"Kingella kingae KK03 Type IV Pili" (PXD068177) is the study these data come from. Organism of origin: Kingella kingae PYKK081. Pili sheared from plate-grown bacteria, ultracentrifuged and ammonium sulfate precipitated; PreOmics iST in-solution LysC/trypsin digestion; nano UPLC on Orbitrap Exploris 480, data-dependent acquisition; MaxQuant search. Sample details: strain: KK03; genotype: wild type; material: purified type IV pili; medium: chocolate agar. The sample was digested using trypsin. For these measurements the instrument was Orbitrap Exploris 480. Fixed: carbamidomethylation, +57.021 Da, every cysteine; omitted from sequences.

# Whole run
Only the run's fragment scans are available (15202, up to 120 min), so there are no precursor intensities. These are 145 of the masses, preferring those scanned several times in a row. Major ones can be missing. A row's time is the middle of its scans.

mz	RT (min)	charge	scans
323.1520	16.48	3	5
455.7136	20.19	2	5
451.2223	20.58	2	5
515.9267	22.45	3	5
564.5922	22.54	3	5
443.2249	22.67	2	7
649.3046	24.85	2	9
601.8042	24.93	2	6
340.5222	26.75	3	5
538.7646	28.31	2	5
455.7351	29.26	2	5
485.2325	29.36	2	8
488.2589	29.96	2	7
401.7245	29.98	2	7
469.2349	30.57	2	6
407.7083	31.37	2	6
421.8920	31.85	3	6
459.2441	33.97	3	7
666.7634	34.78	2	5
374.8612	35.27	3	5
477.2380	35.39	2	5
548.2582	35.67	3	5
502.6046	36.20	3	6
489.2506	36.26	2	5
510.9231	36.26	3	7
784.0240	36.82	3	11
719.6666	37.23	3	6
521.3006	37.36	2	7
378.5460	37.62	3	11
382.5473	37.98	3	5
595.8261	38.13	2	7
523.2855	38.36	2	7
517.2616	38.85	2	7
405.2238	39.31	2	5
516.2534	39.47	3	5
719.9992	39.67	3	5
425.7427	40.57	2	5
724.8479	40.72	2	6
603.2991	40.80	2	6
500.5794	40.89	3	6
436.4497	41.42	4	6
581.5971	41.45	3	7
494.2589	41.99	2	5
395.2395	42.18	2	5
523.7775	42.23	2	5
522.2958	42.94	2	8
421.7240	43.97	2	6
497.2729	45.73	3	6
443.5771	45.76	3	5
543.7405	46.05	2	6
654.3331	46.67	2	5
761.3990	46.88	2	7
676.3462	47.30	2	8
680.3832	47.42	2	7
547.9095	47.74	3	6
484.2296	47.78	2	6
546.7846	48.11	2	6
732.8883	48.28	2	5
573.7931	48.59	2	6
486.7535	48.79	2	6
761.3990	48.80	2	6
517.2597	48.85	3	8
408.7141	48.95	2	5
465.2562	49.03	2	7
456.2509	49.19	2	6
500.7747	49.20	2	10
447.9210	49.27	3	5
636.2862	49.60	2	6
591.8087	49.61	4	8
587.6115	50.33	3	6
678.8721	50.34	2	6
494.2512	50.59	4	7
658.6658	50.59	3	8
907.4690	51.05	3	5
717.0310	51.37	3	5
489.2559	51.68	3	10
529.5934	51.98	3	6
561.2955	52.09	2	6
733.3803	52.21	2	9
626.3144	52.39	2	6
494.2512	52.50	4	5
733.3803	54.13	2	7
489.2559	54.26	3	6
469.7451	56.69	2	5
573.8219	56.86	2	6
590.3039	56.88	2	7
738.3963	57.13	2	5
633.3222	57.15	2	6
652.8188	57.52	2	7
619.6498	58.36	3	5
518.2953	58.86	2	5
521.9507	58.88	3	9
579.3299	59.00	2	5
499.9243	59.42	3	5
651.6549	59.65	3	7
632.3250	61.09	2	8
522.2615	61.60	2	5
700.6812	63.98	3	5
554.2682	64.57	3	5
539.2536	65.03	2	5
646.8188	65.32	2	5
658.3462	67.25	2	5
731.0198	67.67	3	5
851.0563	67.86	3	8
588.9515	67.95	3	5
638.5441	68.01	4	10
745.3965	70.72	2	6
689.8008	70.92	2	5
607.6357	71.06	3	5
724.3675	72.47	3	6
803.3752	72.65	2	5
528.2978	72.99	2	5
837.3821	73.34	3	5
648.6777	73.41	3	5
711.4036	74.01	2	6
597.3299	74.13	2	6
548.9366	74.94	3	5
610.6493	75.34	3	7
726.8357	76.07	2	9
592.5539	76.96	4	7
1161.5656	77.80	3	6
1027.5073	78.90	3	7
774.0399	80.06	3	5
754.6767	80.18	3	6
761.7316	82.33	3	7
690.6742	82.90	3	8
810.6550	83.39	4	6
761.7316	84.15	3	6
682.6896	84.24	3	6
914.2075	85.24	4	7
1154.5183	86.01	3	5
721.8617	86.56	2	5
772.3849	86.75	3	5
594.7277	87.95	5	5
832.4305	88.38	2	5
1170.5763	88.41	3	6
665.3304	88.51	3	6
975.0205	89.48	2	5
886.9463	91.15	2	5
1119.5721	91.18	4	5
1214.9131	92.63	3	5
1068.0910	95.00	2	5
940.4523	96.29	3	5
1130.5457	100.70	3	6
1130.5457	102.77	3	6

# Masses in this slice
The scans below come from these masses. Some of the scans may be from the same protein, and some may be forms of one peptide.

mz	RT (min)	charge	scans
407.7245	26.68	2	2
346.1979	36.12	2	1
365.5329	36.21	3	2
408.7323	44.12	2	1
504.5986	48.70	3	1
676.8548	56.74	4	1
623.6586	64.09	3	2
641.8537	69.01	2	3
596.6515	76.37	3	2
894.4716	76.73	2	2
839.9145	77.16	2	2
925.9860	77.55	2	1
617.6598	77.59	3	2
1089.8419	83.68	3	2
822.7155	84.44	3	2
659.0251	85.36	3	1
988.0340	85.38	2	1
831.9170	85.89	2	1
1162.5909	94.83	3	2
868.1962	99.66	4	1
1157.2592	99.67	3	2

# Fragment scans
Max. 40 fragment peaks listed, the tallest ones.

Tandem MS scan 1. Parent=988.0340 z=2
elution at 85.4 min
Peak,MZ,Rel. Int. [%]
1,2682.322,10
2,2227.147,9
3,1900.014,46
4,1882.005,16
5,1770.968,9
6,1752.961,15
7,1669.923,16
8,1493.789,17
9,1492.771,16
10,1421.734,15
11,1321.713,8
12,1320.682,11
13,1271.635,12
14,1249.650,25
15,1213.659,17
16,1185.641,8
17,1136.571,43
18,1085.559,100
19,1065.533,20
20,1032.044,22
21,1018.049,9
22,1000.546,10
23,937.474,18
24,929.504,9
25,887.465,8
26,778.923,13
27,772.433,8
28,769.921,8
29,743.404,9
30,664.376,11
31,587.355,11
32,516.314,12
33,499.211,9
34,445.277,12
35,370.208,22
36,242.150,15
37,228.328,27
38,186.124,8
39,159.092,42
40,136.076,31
Fragment annotation:
y6	664.376
y9	937.474
y10	1065.533
y11	1136.571
y12	1249.650
y13	1320.682
y14	1421.734
y15	1492.771
b2	242.150
b3	370.208
Peptide call: IQQIATAIAQGTDFASIAR
Chance of being right: 99%
Source protein: Peptidyl-prolyl cis-trans isomerase SurA (NCTC10529_00212, A0AAX2J157)

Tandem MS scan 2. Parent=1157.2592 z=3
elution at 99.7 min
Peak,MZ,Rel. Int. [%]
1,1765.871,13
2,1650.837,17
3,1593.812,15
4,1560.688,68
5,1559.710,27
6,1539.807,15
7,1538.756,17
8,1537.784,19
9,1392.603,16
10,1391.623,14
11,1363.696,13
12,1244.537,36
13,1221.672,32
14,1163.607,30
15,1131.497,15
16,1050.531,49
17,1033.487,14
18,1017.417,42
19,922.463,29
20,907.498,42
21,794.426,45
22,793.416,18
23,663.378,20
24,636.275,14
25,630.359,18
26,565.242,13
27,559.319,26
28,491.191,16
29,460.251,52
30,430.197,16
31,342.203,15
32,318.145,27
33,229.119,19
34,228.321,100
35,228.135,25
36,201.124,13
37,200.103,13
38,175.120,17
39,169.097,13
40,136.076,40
Fragment annotation:
y4	460.251
y5	559.319
y6	630.359
y7	793.416
y8	922.463
y9	1050.531
y10	1163.607
b2	229.119
b3	342.203
b6	663.378
b7	794.426
b8	907.498
b11	1221.672
b14	1537.784
b15	1650.837
y9-NH3	1033.487
a2	201.124
AQ internal	200.103
NL internal	228.135
LNSD internal	430.197
Imm-Y	136.076
Peptide call: DLLIAHMLSNLNSDINITEAQIQEYAVNAQK
Chance of being right: 99%
Source protein: Peptidyl-prolyl cis-trans isomerase SurA (NCTC10529_00212, A0AAX2J157)

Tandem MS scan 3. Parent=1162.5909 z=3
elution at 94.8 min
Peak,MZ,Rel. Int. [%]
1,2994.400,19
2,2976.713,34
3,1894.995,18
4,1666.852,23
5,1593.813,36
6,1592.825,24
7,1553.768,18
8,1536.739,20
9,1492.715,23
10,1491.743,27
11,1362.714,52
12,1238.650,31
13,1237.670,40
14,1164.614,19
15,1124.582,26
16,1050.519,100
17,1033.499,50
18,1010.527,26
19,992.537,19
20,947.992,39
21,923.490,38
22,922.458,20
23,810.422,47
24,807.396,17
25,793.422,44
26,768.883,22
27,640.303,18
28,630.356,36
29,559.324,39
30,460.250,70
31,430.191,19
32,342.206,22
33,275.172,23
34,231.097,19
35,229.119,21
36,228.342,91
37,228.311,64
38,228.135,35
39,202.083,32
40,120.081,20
Against scan 2, the neutral mass is about 16.00 Da heavier. Shared peaks include that scan's b2, b3, y4, y5, y6, y7, y8 and y9. Moved by the same mass: scan 2's b7 to 810.422, b8 to 923.490, b11 to 1237.670, b14 to 1553.768, b15 to 1666.852.
Fragment annotation:
y2	275.172
y4	460.250
y5	559.324
y6	630.356
y7	793.422
y8	922.458
y9	1050.519
y12	1362.714
y13	1491.743
b2	229.119
b3	342.206
b7	810.422
b8	923.490
b9	1010.527
b10	1124.582
b11	1237.670
b14	1553.768
b15	1666.852
y9-NH3	1033.499
b9-H2O	992.537
b14-NH3	1536.739
b14-NH3++	768.883
SN internal	202.083
NL internal	228.135
TE internal	231.097
LNSD internal	430.191
Peptide call: DLLIAHM[+15.9949]LSNLNSDINITEAQIQEYAVNAQK
Chance of being right: 98%
Source protein: Peptidyl-prolyl cis-trans isomerase SurA (NCTC10529_00212, A0AAX2J157)

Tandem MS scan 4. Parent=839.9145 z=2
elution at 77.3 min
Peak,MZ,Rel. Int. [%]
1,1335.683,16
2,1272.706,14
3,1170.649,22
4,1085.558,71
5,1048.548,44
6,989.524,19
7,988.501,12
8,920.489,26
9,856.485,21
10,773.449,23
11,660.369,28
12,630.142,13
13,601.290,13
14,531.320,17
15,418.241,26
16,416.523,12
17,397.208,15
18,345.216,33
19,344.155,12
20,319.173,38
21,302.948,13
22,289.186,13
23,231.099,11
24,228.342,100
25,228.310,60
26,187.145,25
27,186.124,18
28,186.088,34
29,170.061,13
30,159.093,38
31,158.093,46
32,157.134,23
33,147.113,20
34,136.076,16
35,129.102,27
Fragment annotation:
y3	319.173
y4	418.241
y5	531.320
y6	660.369
y7	773.449
y8	920.489
y9	1048.548
y11	1335.683
b2	186.088
b4	344.155
y8-CH4SO	856.485
a2	158.093
Imm-W	159.093
Peptide call: NAGTTWQM[+15.9949]IELVGSR
Chance of being right: 99%
Source protein: Peptidyl-prolyl cis-trans isomerase SurA (NCTC10529_00212, A0AAX2J157)

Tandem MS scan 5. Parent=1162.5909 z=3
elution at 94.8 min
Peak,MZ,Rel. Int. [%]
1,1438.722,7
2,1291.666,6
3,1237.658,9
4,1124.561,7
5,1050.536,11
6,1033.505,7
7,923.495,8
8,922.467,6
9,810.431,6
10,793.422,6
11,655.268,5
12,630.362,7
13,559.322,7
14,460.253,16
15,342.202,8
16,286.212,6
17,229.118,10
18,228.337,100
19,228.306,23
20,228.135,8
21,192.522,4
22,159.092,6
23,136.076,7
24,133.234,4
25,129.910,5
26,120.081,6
Same precursor as scan 3 and at about the same time. Shared peaks include scan 3's b10, b11, y4, y5, y6, y7, y8 and y9.
Fragment annotation:
y4	460.253
y5	559.322
y6	630.362
y7	793.422
y8	922.467
y9	1050.536
y11	1291.666
b2	229.118
b3	342.202
b7	810.431
b8	923.495
b10	1124.561
b11	1237.658
b13	1438.722
y9-NH3	1033.505
NL internal	228.135
Imm-Y	136.076
Peptide call: DLLIAHM[+15.9949]LSNLNSDINITEAQIQEYAVNAQK
Chance of being right: 90%
Source protein: Peptidyl-prolyl cis-trans isomerase SurA (NCTC10529_00212, A0AAX2J157)

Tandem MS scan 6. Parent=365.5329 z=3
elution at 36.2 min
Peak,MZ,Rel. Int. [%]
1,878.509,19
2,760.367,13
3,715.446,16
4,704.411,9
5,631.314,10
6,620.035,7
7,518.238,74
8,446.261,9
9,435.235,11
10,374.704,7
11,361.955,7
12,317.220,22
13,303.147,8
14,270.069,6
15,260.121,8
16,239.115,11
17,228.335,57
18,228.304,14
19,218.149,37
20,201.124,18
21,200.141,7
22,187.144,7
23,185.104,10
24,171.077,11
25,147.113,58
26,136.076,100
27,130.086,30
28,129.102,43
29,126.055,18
Fragment annotation:
y1	147.113
y2	218.149
y3	317.220
y4	446.261
y6	715.446
y7	878.509
y1-H2O	129.102
y1-NH3	130.086
y2-H2O	200.141
y2-NH3	201.124
b4-H2O	518.238
b5-H2O	631.314
b6-H2O	760.367
Imm-Y	136.076
Peptide call: ESYRLEVAK
Chance of being right: 99%
Source protein: Peptidyl-prolyl cis-trans isomerase SurA (NCTC10529_00212, A0AAX2J157)

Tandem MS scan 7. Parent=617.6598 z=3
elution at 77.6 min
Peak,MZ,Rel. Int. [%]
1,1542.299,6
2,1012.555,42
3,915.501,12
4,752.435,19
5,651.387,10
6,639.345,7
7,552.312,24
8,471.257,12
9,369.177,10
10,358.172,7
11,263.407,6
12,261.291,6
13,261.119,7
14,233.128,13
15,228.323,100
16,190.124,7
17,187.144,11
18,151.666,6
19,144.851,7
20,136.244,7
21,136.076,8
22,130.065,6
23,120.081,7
Fragment annotation:
y4	552.312
y5	651.387
y6	752.435
y7	915.501
y8	1012.555
b4	358.172
b5	471.257
b7	639.345
PAAE internal	369.177
Imm-Y	136.076
Peptide call: TGQALPAAEPYTVYTIR
Chance of being right: 99%
Source protein: Peptidyl-prolyl cis-trans isomerase SurA (NCTC10529_00212, A0AAX2J157)

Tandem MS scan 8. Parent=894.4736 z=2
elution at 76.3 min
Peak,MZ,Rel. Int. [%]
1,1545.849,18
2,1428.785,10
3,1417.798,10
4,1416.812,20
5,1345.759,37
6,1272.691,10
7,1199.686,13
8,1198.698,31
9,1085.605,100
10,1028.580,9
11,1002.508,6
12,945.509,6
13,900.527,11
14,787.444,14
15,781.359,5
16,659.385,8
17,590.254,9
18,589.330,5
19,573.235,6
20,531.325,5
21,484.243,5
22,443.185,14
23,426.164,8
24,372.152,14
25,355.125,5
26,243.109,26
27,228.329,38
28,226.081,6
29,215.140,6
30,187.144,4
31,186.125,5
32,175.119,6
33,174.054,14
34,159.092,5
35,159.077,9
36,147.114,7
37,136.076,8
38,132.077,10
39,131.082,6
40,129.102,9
Fragment annotation:
y1	175.119
y5	531.325
y6	659.385
y7	787.444
y8	900.527
y9	1028.580
y10	1085.605
y11	1198.698
y12	1345.759
y13	1416.812
y14	1545.849
b2	243.109
b3	372.152
b4	443.185
b5	590.254
b2-NH3	226.081
b3-NH3	355.125
b4-NH3	426.164
b5-NH3	573.235
SA-CO internal	131.082
SA internal	159.077
Peptide call: NQEAFIGQLQQSAVVR
Chance of being right: 99%
Source protein: Peptidyl-prolyl cis-trans isomerase SurA (NCTC10529_00212, A0AAX2J157)

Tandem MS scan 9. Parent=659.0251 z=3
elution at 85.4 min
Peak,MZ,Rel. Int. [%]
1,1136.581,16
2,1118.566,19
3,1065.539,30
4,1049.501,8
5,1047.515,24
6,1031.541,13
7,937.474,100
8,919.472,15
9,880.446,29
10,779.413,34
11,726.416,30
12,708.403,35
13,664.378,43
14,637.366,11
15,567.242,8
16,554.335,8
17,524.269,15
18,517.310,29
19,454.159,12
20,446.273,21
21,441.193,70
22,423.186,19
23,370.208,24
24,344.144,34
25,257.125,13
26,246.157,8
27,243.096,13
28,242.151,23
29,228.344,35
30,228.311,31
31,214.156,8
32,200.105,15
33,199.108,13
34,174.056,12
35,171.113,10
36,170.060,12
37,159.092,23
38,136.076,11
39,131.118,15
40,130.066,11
The same neutral mass as scan 1, at another charge and at about the same time. Recurring here: that scan's b2, b3, y6, y9, y10 and y11.
Fragment annotation:
y2	246.157
y4	446.273
y5	517.310
y6	664.378
y7	779.413
y8	880.446
y9	937.474
y10	1065.539
y11	1136.581
b2	242.151
b3	370.208
b5	554.335
b7	726.416
y9-H2O	919.472
y10-H2O	1047.515
y10-H2O++	524.269
y11-H2O	1118.566
b6-H2O	637.366
b7-H2O	708.403
a2	214.156
AQ internal	200.105
QQ internal	257.125
Peptide call: IQQIATAIAQGTDFASIAR
Chance of being right: 99%
Source protein: Peptidyl-prolyl cis-trans isomerase SurA (NCTC10529_00212, A0AAX2J157)

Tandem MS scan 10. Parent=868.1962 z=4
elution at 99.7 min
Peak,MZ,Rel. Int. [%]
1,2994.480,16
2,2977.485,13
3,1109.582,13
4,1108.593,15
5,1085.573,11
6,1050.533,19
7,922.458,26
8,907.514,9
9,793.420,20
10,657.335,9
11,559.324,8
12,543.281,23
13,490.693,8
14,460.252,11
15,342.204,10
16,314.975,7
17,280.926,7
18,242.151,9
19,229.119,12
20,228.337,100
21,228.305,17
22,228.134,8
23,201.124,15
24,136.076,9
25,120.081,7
The same neutral mass as scan 2, at another charge and at about the same time. The peaks in common include scan 2's b2, b3, b8, y4, y5, y7, y8 and y9.
Fragment annotation:
y4	460.252
y5	559.324
y7	793.420
y8	922.458
y9	1050.533
b2	229.119
b3	342.204
b8	907.514
b10	1108.593
a2	201.124
Imm-Y	136.076
Peptide call: DLLIAHMLSNLNSDINITEAQIQEYAVNAQK
Chance of being right: 90%
Source protein: Peptidyl-prolyl cis-trans isomerase SurA (NCTC10529_00212, A0AAX2J157)

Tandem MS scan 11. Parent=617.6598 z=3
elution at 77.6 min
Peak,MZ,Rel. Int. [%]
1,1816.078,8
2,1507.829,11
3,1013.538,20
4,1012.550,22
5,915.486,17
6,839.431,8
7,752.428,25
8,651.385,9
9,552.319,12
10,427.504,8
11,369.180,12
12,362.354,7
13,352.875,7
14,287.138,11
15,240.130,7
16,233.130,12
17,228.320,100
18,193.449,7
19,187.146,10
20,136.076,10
Same precursor as scan 7 and at about the same time. Recurring here: scan 7's y4, y5, y6, y7 and y8.
Fragment annotation:
y4	552.319
y5	651.385
y6	752.428
y7	915.486
y8	1012.550
b3	287.138
b9	839.431
PAAE internal	369.180
Imm-Y	136.076
Peptide call: TGQALPAAEPYTVYTIR
Chance of being right: 90%
Source protein: Peptidyl-prolyl cis-trans isomerase SurA (NCTC10529_00212, A0AAX2J157)

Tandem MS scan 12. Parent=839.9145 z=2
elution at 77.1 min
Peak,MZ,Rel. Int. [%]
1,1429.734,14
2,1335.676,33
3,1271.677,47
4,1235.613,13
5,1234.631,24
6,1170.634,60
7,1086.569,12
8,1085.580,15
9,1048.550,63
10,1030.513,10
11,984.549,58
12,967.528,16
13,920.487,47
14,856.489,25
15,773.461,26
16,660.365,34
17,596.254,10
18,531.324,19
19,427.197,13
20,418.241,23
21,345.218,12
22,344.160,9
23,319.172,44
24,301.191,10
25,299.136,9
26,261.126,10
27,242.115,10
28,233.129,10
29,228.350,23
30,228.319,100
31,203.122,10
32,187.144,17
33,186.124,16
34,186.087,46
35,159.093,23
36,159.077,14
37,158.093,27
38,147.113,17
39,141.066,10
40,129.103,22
Same precursor as scan 4 and at about the same time. Recurring here: scan 4's y3, y4, y5, y6, y7, y8, y9 and y11.
Fragment annotation:
y3	319.172
y4	418.241
y5	531.324
y6	660.365
y7	773.461
y8	920.487
y9	1048.550
y10	1234.631
y11	1335.676
b2	186.087
b4	344.160
y8-CH4SO	856.489
y9-CH4SO	984.549
y10-CH4SO	1170.634
y11-CH4SO	1271.677
b5-H2O	427.197
a2	158.093
GT-H2O internal	141.066
GT internal	159.077
M[+15.9949]I internal	261.126
Imm-W	159.093
Peptide call: NAGTTWQM[+15.9949]IELVGSR
Chance of being right: 99%
Source protein: Peptidyl-prolyl cis-trans isomerase SurA (NCTC10529_00212, A0AAX2J157)

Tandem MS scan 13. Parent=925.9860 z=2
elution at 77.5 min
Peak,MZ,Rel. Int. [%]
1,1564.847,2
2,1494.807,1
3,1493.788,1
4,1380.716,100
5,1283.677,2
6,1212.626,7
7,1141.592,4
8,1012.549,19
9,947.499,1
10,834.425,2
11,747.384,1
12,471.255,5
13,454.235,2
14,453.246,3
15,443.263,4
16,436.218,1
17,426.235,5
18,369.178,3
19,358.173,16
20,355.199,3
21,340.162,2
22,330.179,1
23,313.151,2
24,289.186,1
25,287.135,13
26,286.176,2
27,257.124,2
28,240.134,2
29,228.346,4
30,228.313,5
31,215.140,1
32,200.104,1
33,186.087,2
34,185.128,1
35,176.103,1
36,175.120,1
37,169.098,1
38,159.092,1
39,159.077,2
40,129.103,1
The same neutral mass as scan 7, in a different charge state and at about the same time. Recurring here: that scan's b4, b5 and y8.
Fragment annotation:
y1	175.120
y8	1012.549
y9	1141.592
y10	1212.626
y11	1283.677
y12	1380.716
y13	1493.788
y14	1564.847
b2	159.077
b3	287.135
b4	358.173
b5	471.255
b4-H2O	340.162
b5-H2O	453.246
b5-NH3	454.235
a4	330.179
a5	443.263
PA internal	169.098
AL internal	185.128
GQ internal	186.087
QA internal	200.104
TI internal	215.140
PAA internal	240.134
GQA internal	257.124
PAAE internal	369.178
Peptide call: TGQALPAAEPYTVYTIR
Chance of being right: 99%
Source protein: Peptidyl-prolyl cis-trans isomerase SurA (NCTC10529_00212, A0AAX2J157)

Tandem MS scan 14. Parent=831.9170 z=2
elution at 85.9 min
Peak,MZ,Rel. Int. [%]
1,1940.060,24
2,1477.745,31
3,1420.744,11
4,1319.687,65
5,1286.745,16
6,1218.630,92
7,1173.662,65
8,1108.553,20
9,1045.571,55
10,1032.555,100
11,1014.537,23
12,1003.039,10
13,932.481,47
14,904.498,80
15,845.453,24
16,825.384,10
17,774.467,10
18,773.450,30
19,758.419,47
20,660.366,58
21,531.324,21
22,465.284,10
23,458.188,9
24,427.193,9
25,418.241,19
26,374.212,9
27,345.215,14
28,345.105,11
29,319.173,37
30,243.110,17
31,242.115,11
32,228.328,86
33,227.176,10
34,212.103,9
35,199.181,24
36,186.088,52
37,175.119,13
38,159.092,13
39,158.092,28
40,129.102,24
Relative to scan 4, this peptide measures about 15.99 Da lighter. Recurring here: that scan's b2, y3, y4, y5, y6 and y7. Moved by the same mass: that scan's y8 to 904.498, y9 to 1032.555, y11 to 1319.687.
Fragment annotation:
y1	175.119
y3	319.173
y4	418.241
y5	531.324
y6	660.366
y7	773.450
y8	904.498
y9	1032.555
y10	1218.630
y11	1319.687
y12	1420.744
y13	1477.745
b2	186.088
b3	243.110
y9-H2O	1014.537
b5-H2O	427.193
a2	158.092
Imm-W	159.092
Peptide call: NAGTTWQMIELVGSR
Chance of being right: 99%
Source protein: Peptidyl-prolyl cis-trans isomerase SurA (NCTC10529_00212, A0AAX2J157)

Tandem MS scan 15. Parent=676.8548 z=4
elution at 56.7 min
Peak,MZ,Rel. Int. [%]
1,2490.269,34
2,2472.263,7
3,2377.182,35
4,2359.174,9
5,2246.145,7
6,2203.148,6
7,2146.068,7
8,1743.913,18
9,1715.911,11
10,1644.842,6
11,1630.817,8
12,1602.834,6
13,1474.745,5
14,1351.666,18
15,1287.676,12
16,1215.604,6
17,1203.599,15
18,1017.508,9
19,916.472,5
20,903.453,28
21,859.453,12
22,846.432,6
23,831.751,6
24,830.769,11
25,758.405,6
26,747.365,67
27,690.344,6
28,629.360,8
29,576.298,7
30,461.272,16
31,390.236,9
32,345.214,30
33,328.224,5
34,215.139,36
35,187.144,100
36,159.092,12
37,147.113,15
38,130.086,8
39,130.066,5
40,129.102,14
Fragment annotation: -
Peptide call: unidentified

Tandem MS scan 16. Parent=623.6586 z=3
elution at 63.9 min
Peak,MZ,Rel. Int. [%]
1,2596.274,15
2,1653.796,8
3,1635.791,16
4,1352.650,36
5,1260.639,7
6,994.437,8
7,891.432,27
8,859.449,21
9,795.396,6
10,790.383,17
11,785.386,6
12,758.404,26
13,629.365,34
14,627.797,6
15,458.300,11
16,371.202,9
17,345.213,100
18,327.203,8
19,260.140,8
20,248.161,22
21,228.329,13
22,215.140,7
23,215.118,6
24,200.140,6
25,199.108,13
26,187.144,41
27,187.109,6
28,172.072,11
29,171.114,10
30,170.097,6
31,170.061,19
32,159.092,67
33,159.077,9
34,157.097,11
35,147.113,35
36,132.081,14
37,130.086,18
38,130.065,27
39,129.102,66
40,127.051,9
Fragment annotation:
y1	147.113
y3	371.202
y7	790.383
y8	891.432
b15	1635.791
y1-H2O	129.102
y1-NH3	130.086
Peptide call: NPINLQANITGNTFHSK
Chance of being right: 90%
Source protein: Uncharacterized protein, YkwD family (NCTC10529_02061, A0AAX2J747)

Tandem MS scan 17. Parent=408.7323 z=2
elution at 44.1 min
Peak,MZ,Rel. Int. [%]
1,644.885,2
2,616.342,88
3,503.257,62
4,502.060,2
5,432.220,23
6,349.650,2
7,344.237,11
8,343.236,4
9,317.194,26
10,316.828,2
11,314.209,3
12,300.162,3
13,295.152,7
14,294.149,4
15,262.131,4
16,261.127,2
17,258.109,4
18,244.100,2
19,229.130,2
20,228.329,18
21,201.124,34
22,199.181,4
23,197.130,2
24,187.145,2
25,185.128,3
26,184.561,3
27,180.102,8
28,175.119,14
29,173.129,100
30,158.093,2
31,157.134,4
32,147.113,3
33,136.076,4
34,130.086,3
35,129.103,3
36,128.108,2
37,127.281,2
Fragment annotation:
y1	175.119
y3	317.194
y4	432.220
y5	503.257
y6	616.342
b2	201.124
b3	314.209
y1-NH3	158.093
y2-NH3	229.130
a2	173.129
LA-CO internal	157.134
LA internal	185.128
ADA internal	258.109
Peptide call: SLLADAAR
Chance of being right: 99%
Source protein: Peptidyl-prolyl cis-trans isomerase SurA (NCTC10529_00212, A0AAX2J157)

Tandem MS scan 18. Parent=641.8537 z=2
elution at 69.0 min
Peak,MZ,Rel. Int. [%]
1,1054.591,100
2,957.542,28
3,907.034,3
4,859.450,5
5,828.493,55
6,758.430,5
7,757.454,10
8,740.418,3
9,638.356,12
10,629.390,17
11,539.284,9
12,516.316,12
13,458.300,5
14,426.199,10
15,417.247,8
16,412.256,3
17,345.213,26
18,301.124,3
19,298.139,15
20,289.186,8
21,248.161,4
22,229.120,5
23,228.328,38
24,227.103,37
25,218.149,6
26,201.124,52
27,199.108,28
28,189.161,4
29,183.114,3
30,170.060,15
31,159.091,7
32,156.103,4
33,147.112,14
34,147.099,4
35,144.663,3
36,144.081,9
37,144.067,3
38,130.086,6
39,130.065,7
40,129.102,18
Fragment annotation:
y1	147.112
y2	218.149
y3	289.186
y4	417.247
y5	516.316
y6	629.390
y7	757.454
y8	828.493
y9	957.542
y10	1054.591
b2	229.120
y1-H2O	129.102
y1-NH3	130.086
y7-NH3	740.418
a2	201.124
PE-CO internal	199.108
PE internal	227.103
PEA internal	298.139
AQLV internal	412.256
PEAQ internal	426.199
PEAQL internal	539.284
Peptide call: DIPEAQLVQAAK
Chance of being right: 99%
Source protein: Peptidyl-prolyl cis-trans isomerase SurA (NCTC10529_00212, A0AAX2J157)

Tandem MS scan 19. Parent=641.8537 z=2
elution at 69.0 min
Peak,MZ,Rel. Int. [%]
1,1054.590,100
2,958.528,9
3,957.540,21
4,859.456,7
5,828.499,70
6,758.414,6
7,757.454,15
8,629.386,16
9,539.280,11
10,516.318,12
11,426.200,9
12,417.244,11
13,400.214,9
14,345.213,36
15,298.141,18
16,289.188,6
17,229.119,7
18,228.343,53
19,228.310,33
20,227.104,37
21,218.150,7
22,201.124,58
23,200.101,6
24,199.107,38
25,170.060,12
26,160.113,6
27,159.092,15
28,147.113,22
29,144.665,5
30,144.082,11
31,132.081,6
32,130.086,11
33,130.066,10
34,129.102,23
Same precursor as scan 18 and at about the same time. Recurring here: that scan's y2, y3, y4, y5, y7, y8, y9 and y10.
Fragment annotation:
y1	147.113
y2	218.150
y3	289.188
y4	417.244
y5	516.318
y7	757.454
y8	828.499
y9	957.540
y10	1054.590
b2	229.119
y1-H2O	129.102
y1-NH3	130.086
y4-NH3	400.214
a2	201.124
PE-CO internal	199.107
AQ internal	200.101
PE internal	227.104
PEA internal	298.141
PEAQ internal	426.200
PEAQL internal	539.280
Peptide call: DIPEAQLVQAAK
Chance of being right: 99%
Source protein: Peptidyl-prolyl cis-trans isomerase SurA (NCTC10529_00212, A0AAX2J157)

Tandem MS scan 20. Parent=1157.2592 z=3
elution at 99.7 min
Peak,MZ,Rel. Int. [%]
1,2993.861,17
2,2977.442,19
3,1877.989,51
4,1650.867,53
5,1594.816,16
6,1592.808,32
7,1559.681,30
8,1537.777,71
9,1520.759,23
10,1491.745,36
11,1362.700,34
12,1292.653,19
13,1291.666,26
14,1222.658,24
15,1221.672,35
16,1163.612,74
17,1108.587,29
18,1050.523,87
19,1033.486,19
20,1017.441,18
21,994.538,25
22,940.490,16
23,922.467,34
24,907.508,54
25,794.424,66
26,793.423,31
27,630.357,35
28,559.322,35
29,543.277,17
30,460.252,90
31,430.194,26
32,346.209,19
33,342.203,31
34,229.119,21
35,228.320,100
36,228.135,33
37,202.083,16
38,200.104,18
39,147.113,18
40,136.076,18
Same precursor as scan 2 and at about the same time. Shared peaks include that scan's b15, y4, y5, y6, y7, y8, y9 and y10.
Fragment annotation:
y1	147.113
y3	346.209
y4	460.252
y5	559.322
y6	630.357
y7	793.423
y8	922.467
y9	1050.523
y10	1163.612
y11	1291.666
y12	1362.700
y13	1491.745
y14	1592.808
b2	229.119
b3	342.203
b7	794.424
b8	907.508
b9	994.538
b10	1108.587
b11	1221.672
b14	1537.777
b15	1650.867
b17	1877.989
y9-NH3	1033.486
b14-NH3	1520.759
AQ internal	200.104
SN internal	202.083
NL internal	228.135
LNSD internal	430.194
Imm-Y	136.076
Peptide call: DLLIAHMLSNLNSDINITEAQIQEYAVNAQK
Chance of being right: 99%
Source protein: Peptidyl-prolyl cis-trans isomerase SurA (NCTC10529_00212, A0AAX2J157)

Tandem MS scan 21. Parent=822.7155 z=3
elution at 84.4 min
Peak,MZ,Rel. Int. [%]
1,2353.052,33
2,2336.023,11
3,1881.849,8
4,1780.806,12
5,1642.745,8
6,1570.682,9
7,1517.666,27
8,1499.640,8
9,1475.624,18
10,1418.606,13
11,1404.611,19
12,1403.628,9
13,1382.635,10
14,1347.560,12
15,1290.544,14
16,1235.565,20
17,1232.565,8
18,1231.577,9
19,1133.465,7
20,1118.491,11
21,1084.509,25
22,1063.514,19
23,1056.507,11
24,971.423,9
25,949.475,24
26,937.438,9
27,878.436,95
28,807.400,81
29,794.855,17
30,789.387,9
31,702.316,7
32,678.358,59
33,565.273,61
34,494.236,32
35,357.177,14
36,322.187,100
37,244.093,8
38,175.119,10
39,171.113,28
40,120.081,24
Fragment annotation:
y1	175.119
y2	322.187
y4	494.236
y5	565.273
y6	678.358
y7	807.400
y8	878.436
y9	949.475
y10	1063.514
y12	1235.565
y13	1382.635
y17	1780.806
y18	1881.849
y23	2353.052
b2	171.113
b4	357.177
b10	937.438
b11	1084.509
b12	1231.577
b14	1403.628
b14++	702.316
b15	1517.666
b16++	794.855
y7-H2O	789.387
y23-NH3	2336.023
b16-H2O	1570.682
a11	1056.507
GAD internal	244.093
Imm-F	120.081
Peptide call: IGADVETHGGFFGDNAAELAGDFR
Chance of being right: 99%
Source protein: Uncharacterized protein, YkwD family (NCTC10529_02061, A0AAX2J747)

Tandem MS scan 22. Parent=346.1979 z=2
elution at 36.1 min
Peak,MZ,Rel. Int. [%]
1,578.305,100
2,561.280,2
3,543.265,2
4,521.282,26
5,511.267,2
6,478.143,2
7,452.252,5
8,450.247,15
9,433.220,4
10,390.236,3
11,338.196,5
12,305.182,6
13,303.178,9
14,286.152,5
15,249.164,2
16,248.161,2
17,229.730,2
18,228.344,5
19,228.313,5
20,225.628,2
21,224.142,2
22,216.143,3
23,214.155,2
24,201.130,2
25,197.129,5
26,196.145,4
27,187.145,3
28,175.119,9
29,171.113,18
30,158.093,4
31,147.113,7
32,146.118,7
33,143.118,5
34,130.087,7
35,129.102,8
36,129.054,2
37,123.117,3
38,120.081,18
Fragment annotation:
y1	175.119
y3	303.178
y4	450.247
y4++	225.628
y5	521.282
y6	578.305
b2	171.113
y1-NH3	158.093
y3-NH3	286.152
y4-NH3	433.220
y6-NH3	561.280
b3-H2O	224.142
a2	143.118
a3	214.155
Imm-F	120.081
Peptide call: IGAFGAR
Chance of being right: 99%
Source protein: Uncharacterized protein, YkwD family (NCTC10529_02061, A0AAX2J747)

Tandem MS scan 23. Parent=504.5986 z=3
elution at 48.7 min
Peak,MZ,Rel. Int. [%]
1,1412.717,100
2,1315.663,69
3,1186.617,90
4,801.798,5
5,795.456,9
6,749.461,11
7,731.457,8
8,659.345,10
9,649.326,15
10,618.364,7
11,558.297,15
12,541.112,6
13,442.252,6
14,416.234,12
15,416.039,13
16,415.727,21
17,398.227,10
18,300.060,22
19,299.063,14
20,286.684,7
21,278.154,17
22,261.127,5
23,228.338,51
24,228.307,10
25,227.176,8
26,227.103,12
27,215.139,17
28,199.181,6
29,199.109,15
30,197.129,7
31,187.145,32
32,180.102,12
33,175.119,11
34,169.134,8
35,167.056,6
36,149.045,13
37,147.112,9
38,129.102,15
Fragment annotation:
y1	175.119
y4++	286.684
y6++	415.727
y9++	558.297
y10	1186.617
y11	1315.663
y12	1412.717
b2	197.129
y3-NH3	442.252
y11-H2O++	649.326
a2	169.134
PE-CO internal	199.109
PE internal	227.103
Peptide call: VPEAGIDEELQRR
Chance of being right: 99%
Source protein: Peptidyl-prolyl cis-trans isomerase SurA (NCTC10529_00212, A0AAX2J157)

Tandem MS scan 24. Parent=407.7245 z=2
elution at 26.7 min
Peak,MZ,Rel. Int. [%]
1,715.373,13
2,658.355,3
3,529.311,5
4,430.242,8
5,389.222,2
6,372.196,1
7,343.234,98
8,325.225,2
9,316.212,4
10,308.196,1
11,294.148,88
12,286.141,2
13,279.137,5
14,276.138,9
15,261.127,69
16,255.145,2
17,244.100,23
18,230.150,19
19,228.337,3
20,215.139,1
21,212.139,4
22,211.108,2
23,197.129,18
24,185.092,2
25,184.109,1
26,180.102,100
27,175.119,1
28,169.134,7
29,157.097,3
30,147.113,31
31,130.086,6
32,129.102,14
Fragment annotation:
y1	175.119
y4	430.242
y5	529.311
y6	658.355
y7	715.373
b2	157.097
b3	286.141
y2-NH3	255.145
a2	129.102
Peptide call: VGEVSAPR
Chance of being right: 90%
Source protein: Peptidyl-prolyl cis-trans isomerase SurA (NCTC10529_00212, A0AAX2J157)

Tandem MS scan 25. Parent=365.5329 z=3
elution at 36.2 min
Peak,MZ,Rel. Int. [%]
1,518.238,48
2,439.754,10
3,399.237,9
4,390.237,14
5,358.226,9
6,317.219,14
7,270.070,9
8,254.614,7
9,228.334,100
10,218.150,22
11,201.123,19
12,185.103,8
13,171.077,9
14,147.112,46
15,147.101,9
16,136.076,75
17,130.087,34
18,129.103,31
The same precursor as scan 6 and at about the same time. The peaks in common include scan 6's y1, y2 and y3.
Fragment annotation:
y1	147.112
y2	218.150
y3	317.219
y6++	358.226
y7++	439.754
y1-H2O	129.103
y1-NH3	130.087
y2-NH3	201.123
b4-H2O	518.238
RLE internal	399.237
Imm-Y	136.076
Peptide call: ESYRLEVAK
Chance of being right: 95%
Source protein: Peptidyl-prolyl cis-trans isomerase SurA (NCTC10529_00212, A0AAX2J157)

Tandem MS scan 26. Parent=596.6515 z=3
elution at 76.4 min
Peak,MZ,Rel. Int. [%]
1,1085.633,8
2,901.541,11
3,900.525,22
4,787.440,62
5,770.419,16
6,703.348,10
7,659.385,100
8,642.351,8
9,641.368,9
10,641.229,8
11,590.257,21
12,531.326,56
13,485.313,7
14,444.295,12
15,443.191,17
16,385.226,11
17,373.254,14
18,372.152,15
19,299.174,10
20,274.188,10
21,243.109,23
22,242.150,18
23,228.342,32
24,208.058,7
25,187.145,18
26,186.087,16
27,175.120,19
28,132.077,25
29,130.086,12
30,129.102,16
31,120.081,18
Same neutral mass as scan 8, at another charge and at about the same time. The peaks in common include scan 8's b3, b4, b5, y1, y5, y6, y7 and y8.
Fragment annotation:
y1	175.120
y2	274.188
y3	373.254
y4	444.295
y5	531.326
y6	659.385
y7	787.440
y8	900.525
b2	243.109
b3	372.152
b4	443.191
b5	590.257
b6	703.348
y6-H2O	641.368
y6-NH3	642.351
y7-NH3	770.419
GQ internal	186.087
QL internal	242.150
IGQ internal	299.174
Imm-F	120.081
Peptide call: NQEAFIGQLQQSAVVR
Chance of being right: 99%
Source protein: Peptidyl-prolyl cis-trans isomerase SurA (NCTC10529_00212, A0AAX2J157)

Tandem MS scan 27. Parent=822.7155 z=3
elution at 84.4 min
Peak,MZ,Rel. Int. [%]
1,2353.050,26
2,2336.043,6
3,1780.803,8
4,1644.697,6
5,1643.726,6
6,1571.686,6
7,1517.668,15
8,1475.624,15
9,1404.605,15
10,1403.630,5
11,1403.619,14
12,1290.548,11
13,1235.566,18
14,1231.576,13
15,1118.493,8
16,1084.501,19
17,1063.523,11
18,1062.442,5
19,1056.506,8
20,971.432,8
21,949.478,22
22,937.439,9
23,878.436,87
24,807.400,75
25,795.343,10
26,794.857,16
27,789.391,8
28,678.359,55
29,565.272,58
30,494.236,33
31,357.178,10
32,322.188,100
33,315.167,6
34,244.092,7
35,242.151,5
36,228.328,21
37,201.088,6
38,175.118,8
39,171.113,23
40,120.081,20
The same precursor as scan 21 and at about the same time. The peaks in common include that scan's y6, y7, y8, y9, y10, y12, y17 and y23.
Fragment annotation:
y1	175.118
y2	322.188
y4	494.236
y5	565.272
y6	678.359
y7	807.400
y8	878.436
y9	949.478
y10	1063.523
y12	1235.566
y17	1780.803
y23	2353.050
b2	171.113
b3	242.151
b4	357.178
b10	937.439
b11	1084.501
b12	1231.576
b14	1403.619
b15	1517.668
b16++	794.857
y7-H2O	789.391
y23-NH3	2336.043
b16-NH3	1571.686
a11	1056.506
AE internal	201.088
GAD internal	244.092
Imm-F	120.081
Peptide call: IGADVETHGGFFGDNAAELAGDFR
Chance of being right: 99%
Source protein: Uncharacterized protein, YkwD family (NCTC10529_02061, A0AAX2J747)

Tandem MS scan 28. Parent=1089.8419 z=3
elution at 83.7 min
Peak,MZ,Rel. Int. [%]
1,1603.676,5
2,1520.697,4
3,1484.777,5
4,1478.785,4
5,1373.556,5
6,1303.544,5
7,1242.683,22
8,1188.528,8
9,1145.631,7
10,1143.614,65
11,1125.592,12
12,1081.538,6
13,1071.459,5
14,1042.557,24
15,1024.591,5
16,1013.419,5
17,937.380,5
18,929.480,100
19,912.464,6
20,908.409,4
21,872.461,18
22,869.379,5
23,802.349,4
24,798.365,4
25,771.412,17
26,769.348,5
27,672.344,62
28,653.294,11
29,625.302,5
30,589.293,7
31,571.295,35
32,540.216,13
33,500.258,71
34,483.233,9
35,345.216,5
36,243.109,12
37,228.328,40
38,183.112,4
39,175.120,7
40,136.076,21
Fragment annotation: -
Peptide call: not identified

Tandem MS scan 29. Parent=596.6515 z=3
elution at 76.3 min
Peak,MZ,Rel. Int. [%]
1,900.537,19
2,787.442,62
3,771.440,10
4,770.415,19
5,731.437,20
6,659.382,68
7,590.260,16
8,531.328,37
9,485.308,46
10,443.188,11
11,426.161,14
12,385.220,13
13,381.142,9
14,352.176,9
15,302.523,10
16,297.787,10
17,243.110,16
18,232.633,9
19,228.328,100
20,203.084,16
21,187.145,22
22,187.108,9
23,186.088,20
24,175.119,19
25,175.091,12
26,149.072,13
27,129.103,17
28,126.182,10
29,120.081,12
Same precursor as scan 26 and at about the same time. Shared peaks include that scan's b2, b4, b5, y1, y5, y6, y7 and y8.
Fragment annotation:
y1	175.119
y5	531.328
y6	659.382
y7	787.442
y8	900.537
b2	243.110
b4	443.188
b5	590.260
y7-NH3	770.415
y7-H2O++	385.220
b4-NH3	426.161
GQ internal	186.088
Imm-F	120.081
Peptide call: NQEAFIGQLQQSAVVR
Chance of being right: 99%
Source protein: Peptidyl-prolyl cis-trans isomerase SurA (NCTC10529_00212, A0AAX2J157)

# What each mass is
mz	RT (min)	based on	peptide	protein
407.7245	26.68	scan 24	VGEVSAPR	Peptidyl-prolyl cis-trans isomerase SurA (A0AAX2J157)
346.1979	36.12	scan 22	IGAFGAR	Uncharacterized protein, YkwD family (A0AAX2J747)
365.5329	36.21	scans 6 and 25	ESYRLEVAK	Peptidyl-prolyl cis-trans isomerase SurA (A0AAX2J157)
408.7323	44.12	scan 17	SLLADAAR	Peptidyl-prolyl cis-trans isomerase SurA (A0AAX2J157)
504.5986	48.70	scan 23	VPEAGIDEELQRR	Peptidyl-prolyl cis-trans isomerase SurA (A0AAX2J157)
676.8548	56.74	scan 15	unknown	-
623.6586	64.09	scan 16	NPINLQANITGNTFHSK	Uncharacterized protein, YkwD family (A0AAX2J747)
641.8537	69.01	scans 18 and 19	DIPEAQLVQAAK	Peptidyl-prolyl cis-trans isomerase SurA (A0AAX2J157)
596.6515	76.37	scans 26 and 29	NQEAFIGQLQQSAVVR	Peptidyl-prolyl cis-trans isomerase SurA (A0AAX2J157)
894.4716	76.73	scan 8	NQEAFIGQLQQSAVVR	Peptidyl-prolyl cis-trans isomerase SurA (A0AAX2J157)
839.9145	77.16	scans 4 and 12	NAGTTWQM[+15.9949]IELVGSR	Peptidyl-prolyl cis-trans isomerase SurA (A0AAX2J157)
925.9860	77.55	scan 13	TGQALPAAEPYTVYTIR	Peptidyl-prolyl cis-trans isomerase SurA (A0AAX2J157)
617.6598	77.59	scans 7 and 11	TGQALPAAEPYTVYTIR	Peptidyl-prolyl cis-trans isomerase SurA (A0AAX2J157)
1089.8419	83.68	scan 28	unknown	-
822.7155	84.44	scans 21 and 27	IGADVETHGGFFGDNAAELAGDFR	Uncharacterized protein, YkwD family (A0AAX2J747)
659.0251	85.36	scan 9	IQQIATAIAQGTDFASIAR	Peptidyl-prolyl cis-trans isomerase SurA (A0AAX2J157)
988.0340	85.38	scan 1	IQQIATAIAQGTDFASIAR	Peptidyl-prolyl cis-trans isomerase SurA (A0AAX2J157)
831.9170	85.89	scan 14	NAGTTWQMIELVGSR	Peptidyl-prolyl cis-trans isomerase SurA (A0AAX2J157)
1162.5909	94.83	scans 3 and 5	DLLIAHM[+15.9949]LSNLNSDINITEAQIQEYAVNAQK	Peptidyl-prolyl cis-trans isomerase SurA (A0AAX2J157)
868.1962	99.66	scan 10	DLLIAHMLSNLNSDINITEAQIQEYAVNAQK	Peptidyl-prolyl cis-trans isomerase SurA (A0AAX2J157)
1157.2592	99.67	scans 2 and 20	DLLIAHMLSNLNSDINITEAQIQEYAVNAQK	Peptidyl-prolyl cis-trans isomerase SurA (A0AAX2J157)

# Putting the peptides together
- Scans 1, 2, 3, 4, 5, 6, 7, 8, 9, 10, 11, 12, 13, 14, 17, 18, 19, 20, 23, 24, 25, 26 and 29: 10 peptides of Peptidyl-prolyl cis-trans isomerase SurA (NCTC10529_00212, A0AAX2J157). These scans cover residues 60-71, 78-85, 91-103, 126-182, 201-219, 254-276 and 301-316 of its 318 residues.
- Scans 16, 21, 22 and 27: 3 peptides of Uncharacterized protein, YkwD family (NCTC10529_02061, A0AAX2J747). These scans cover residues 343-383 and 391-397 of its 399 residues.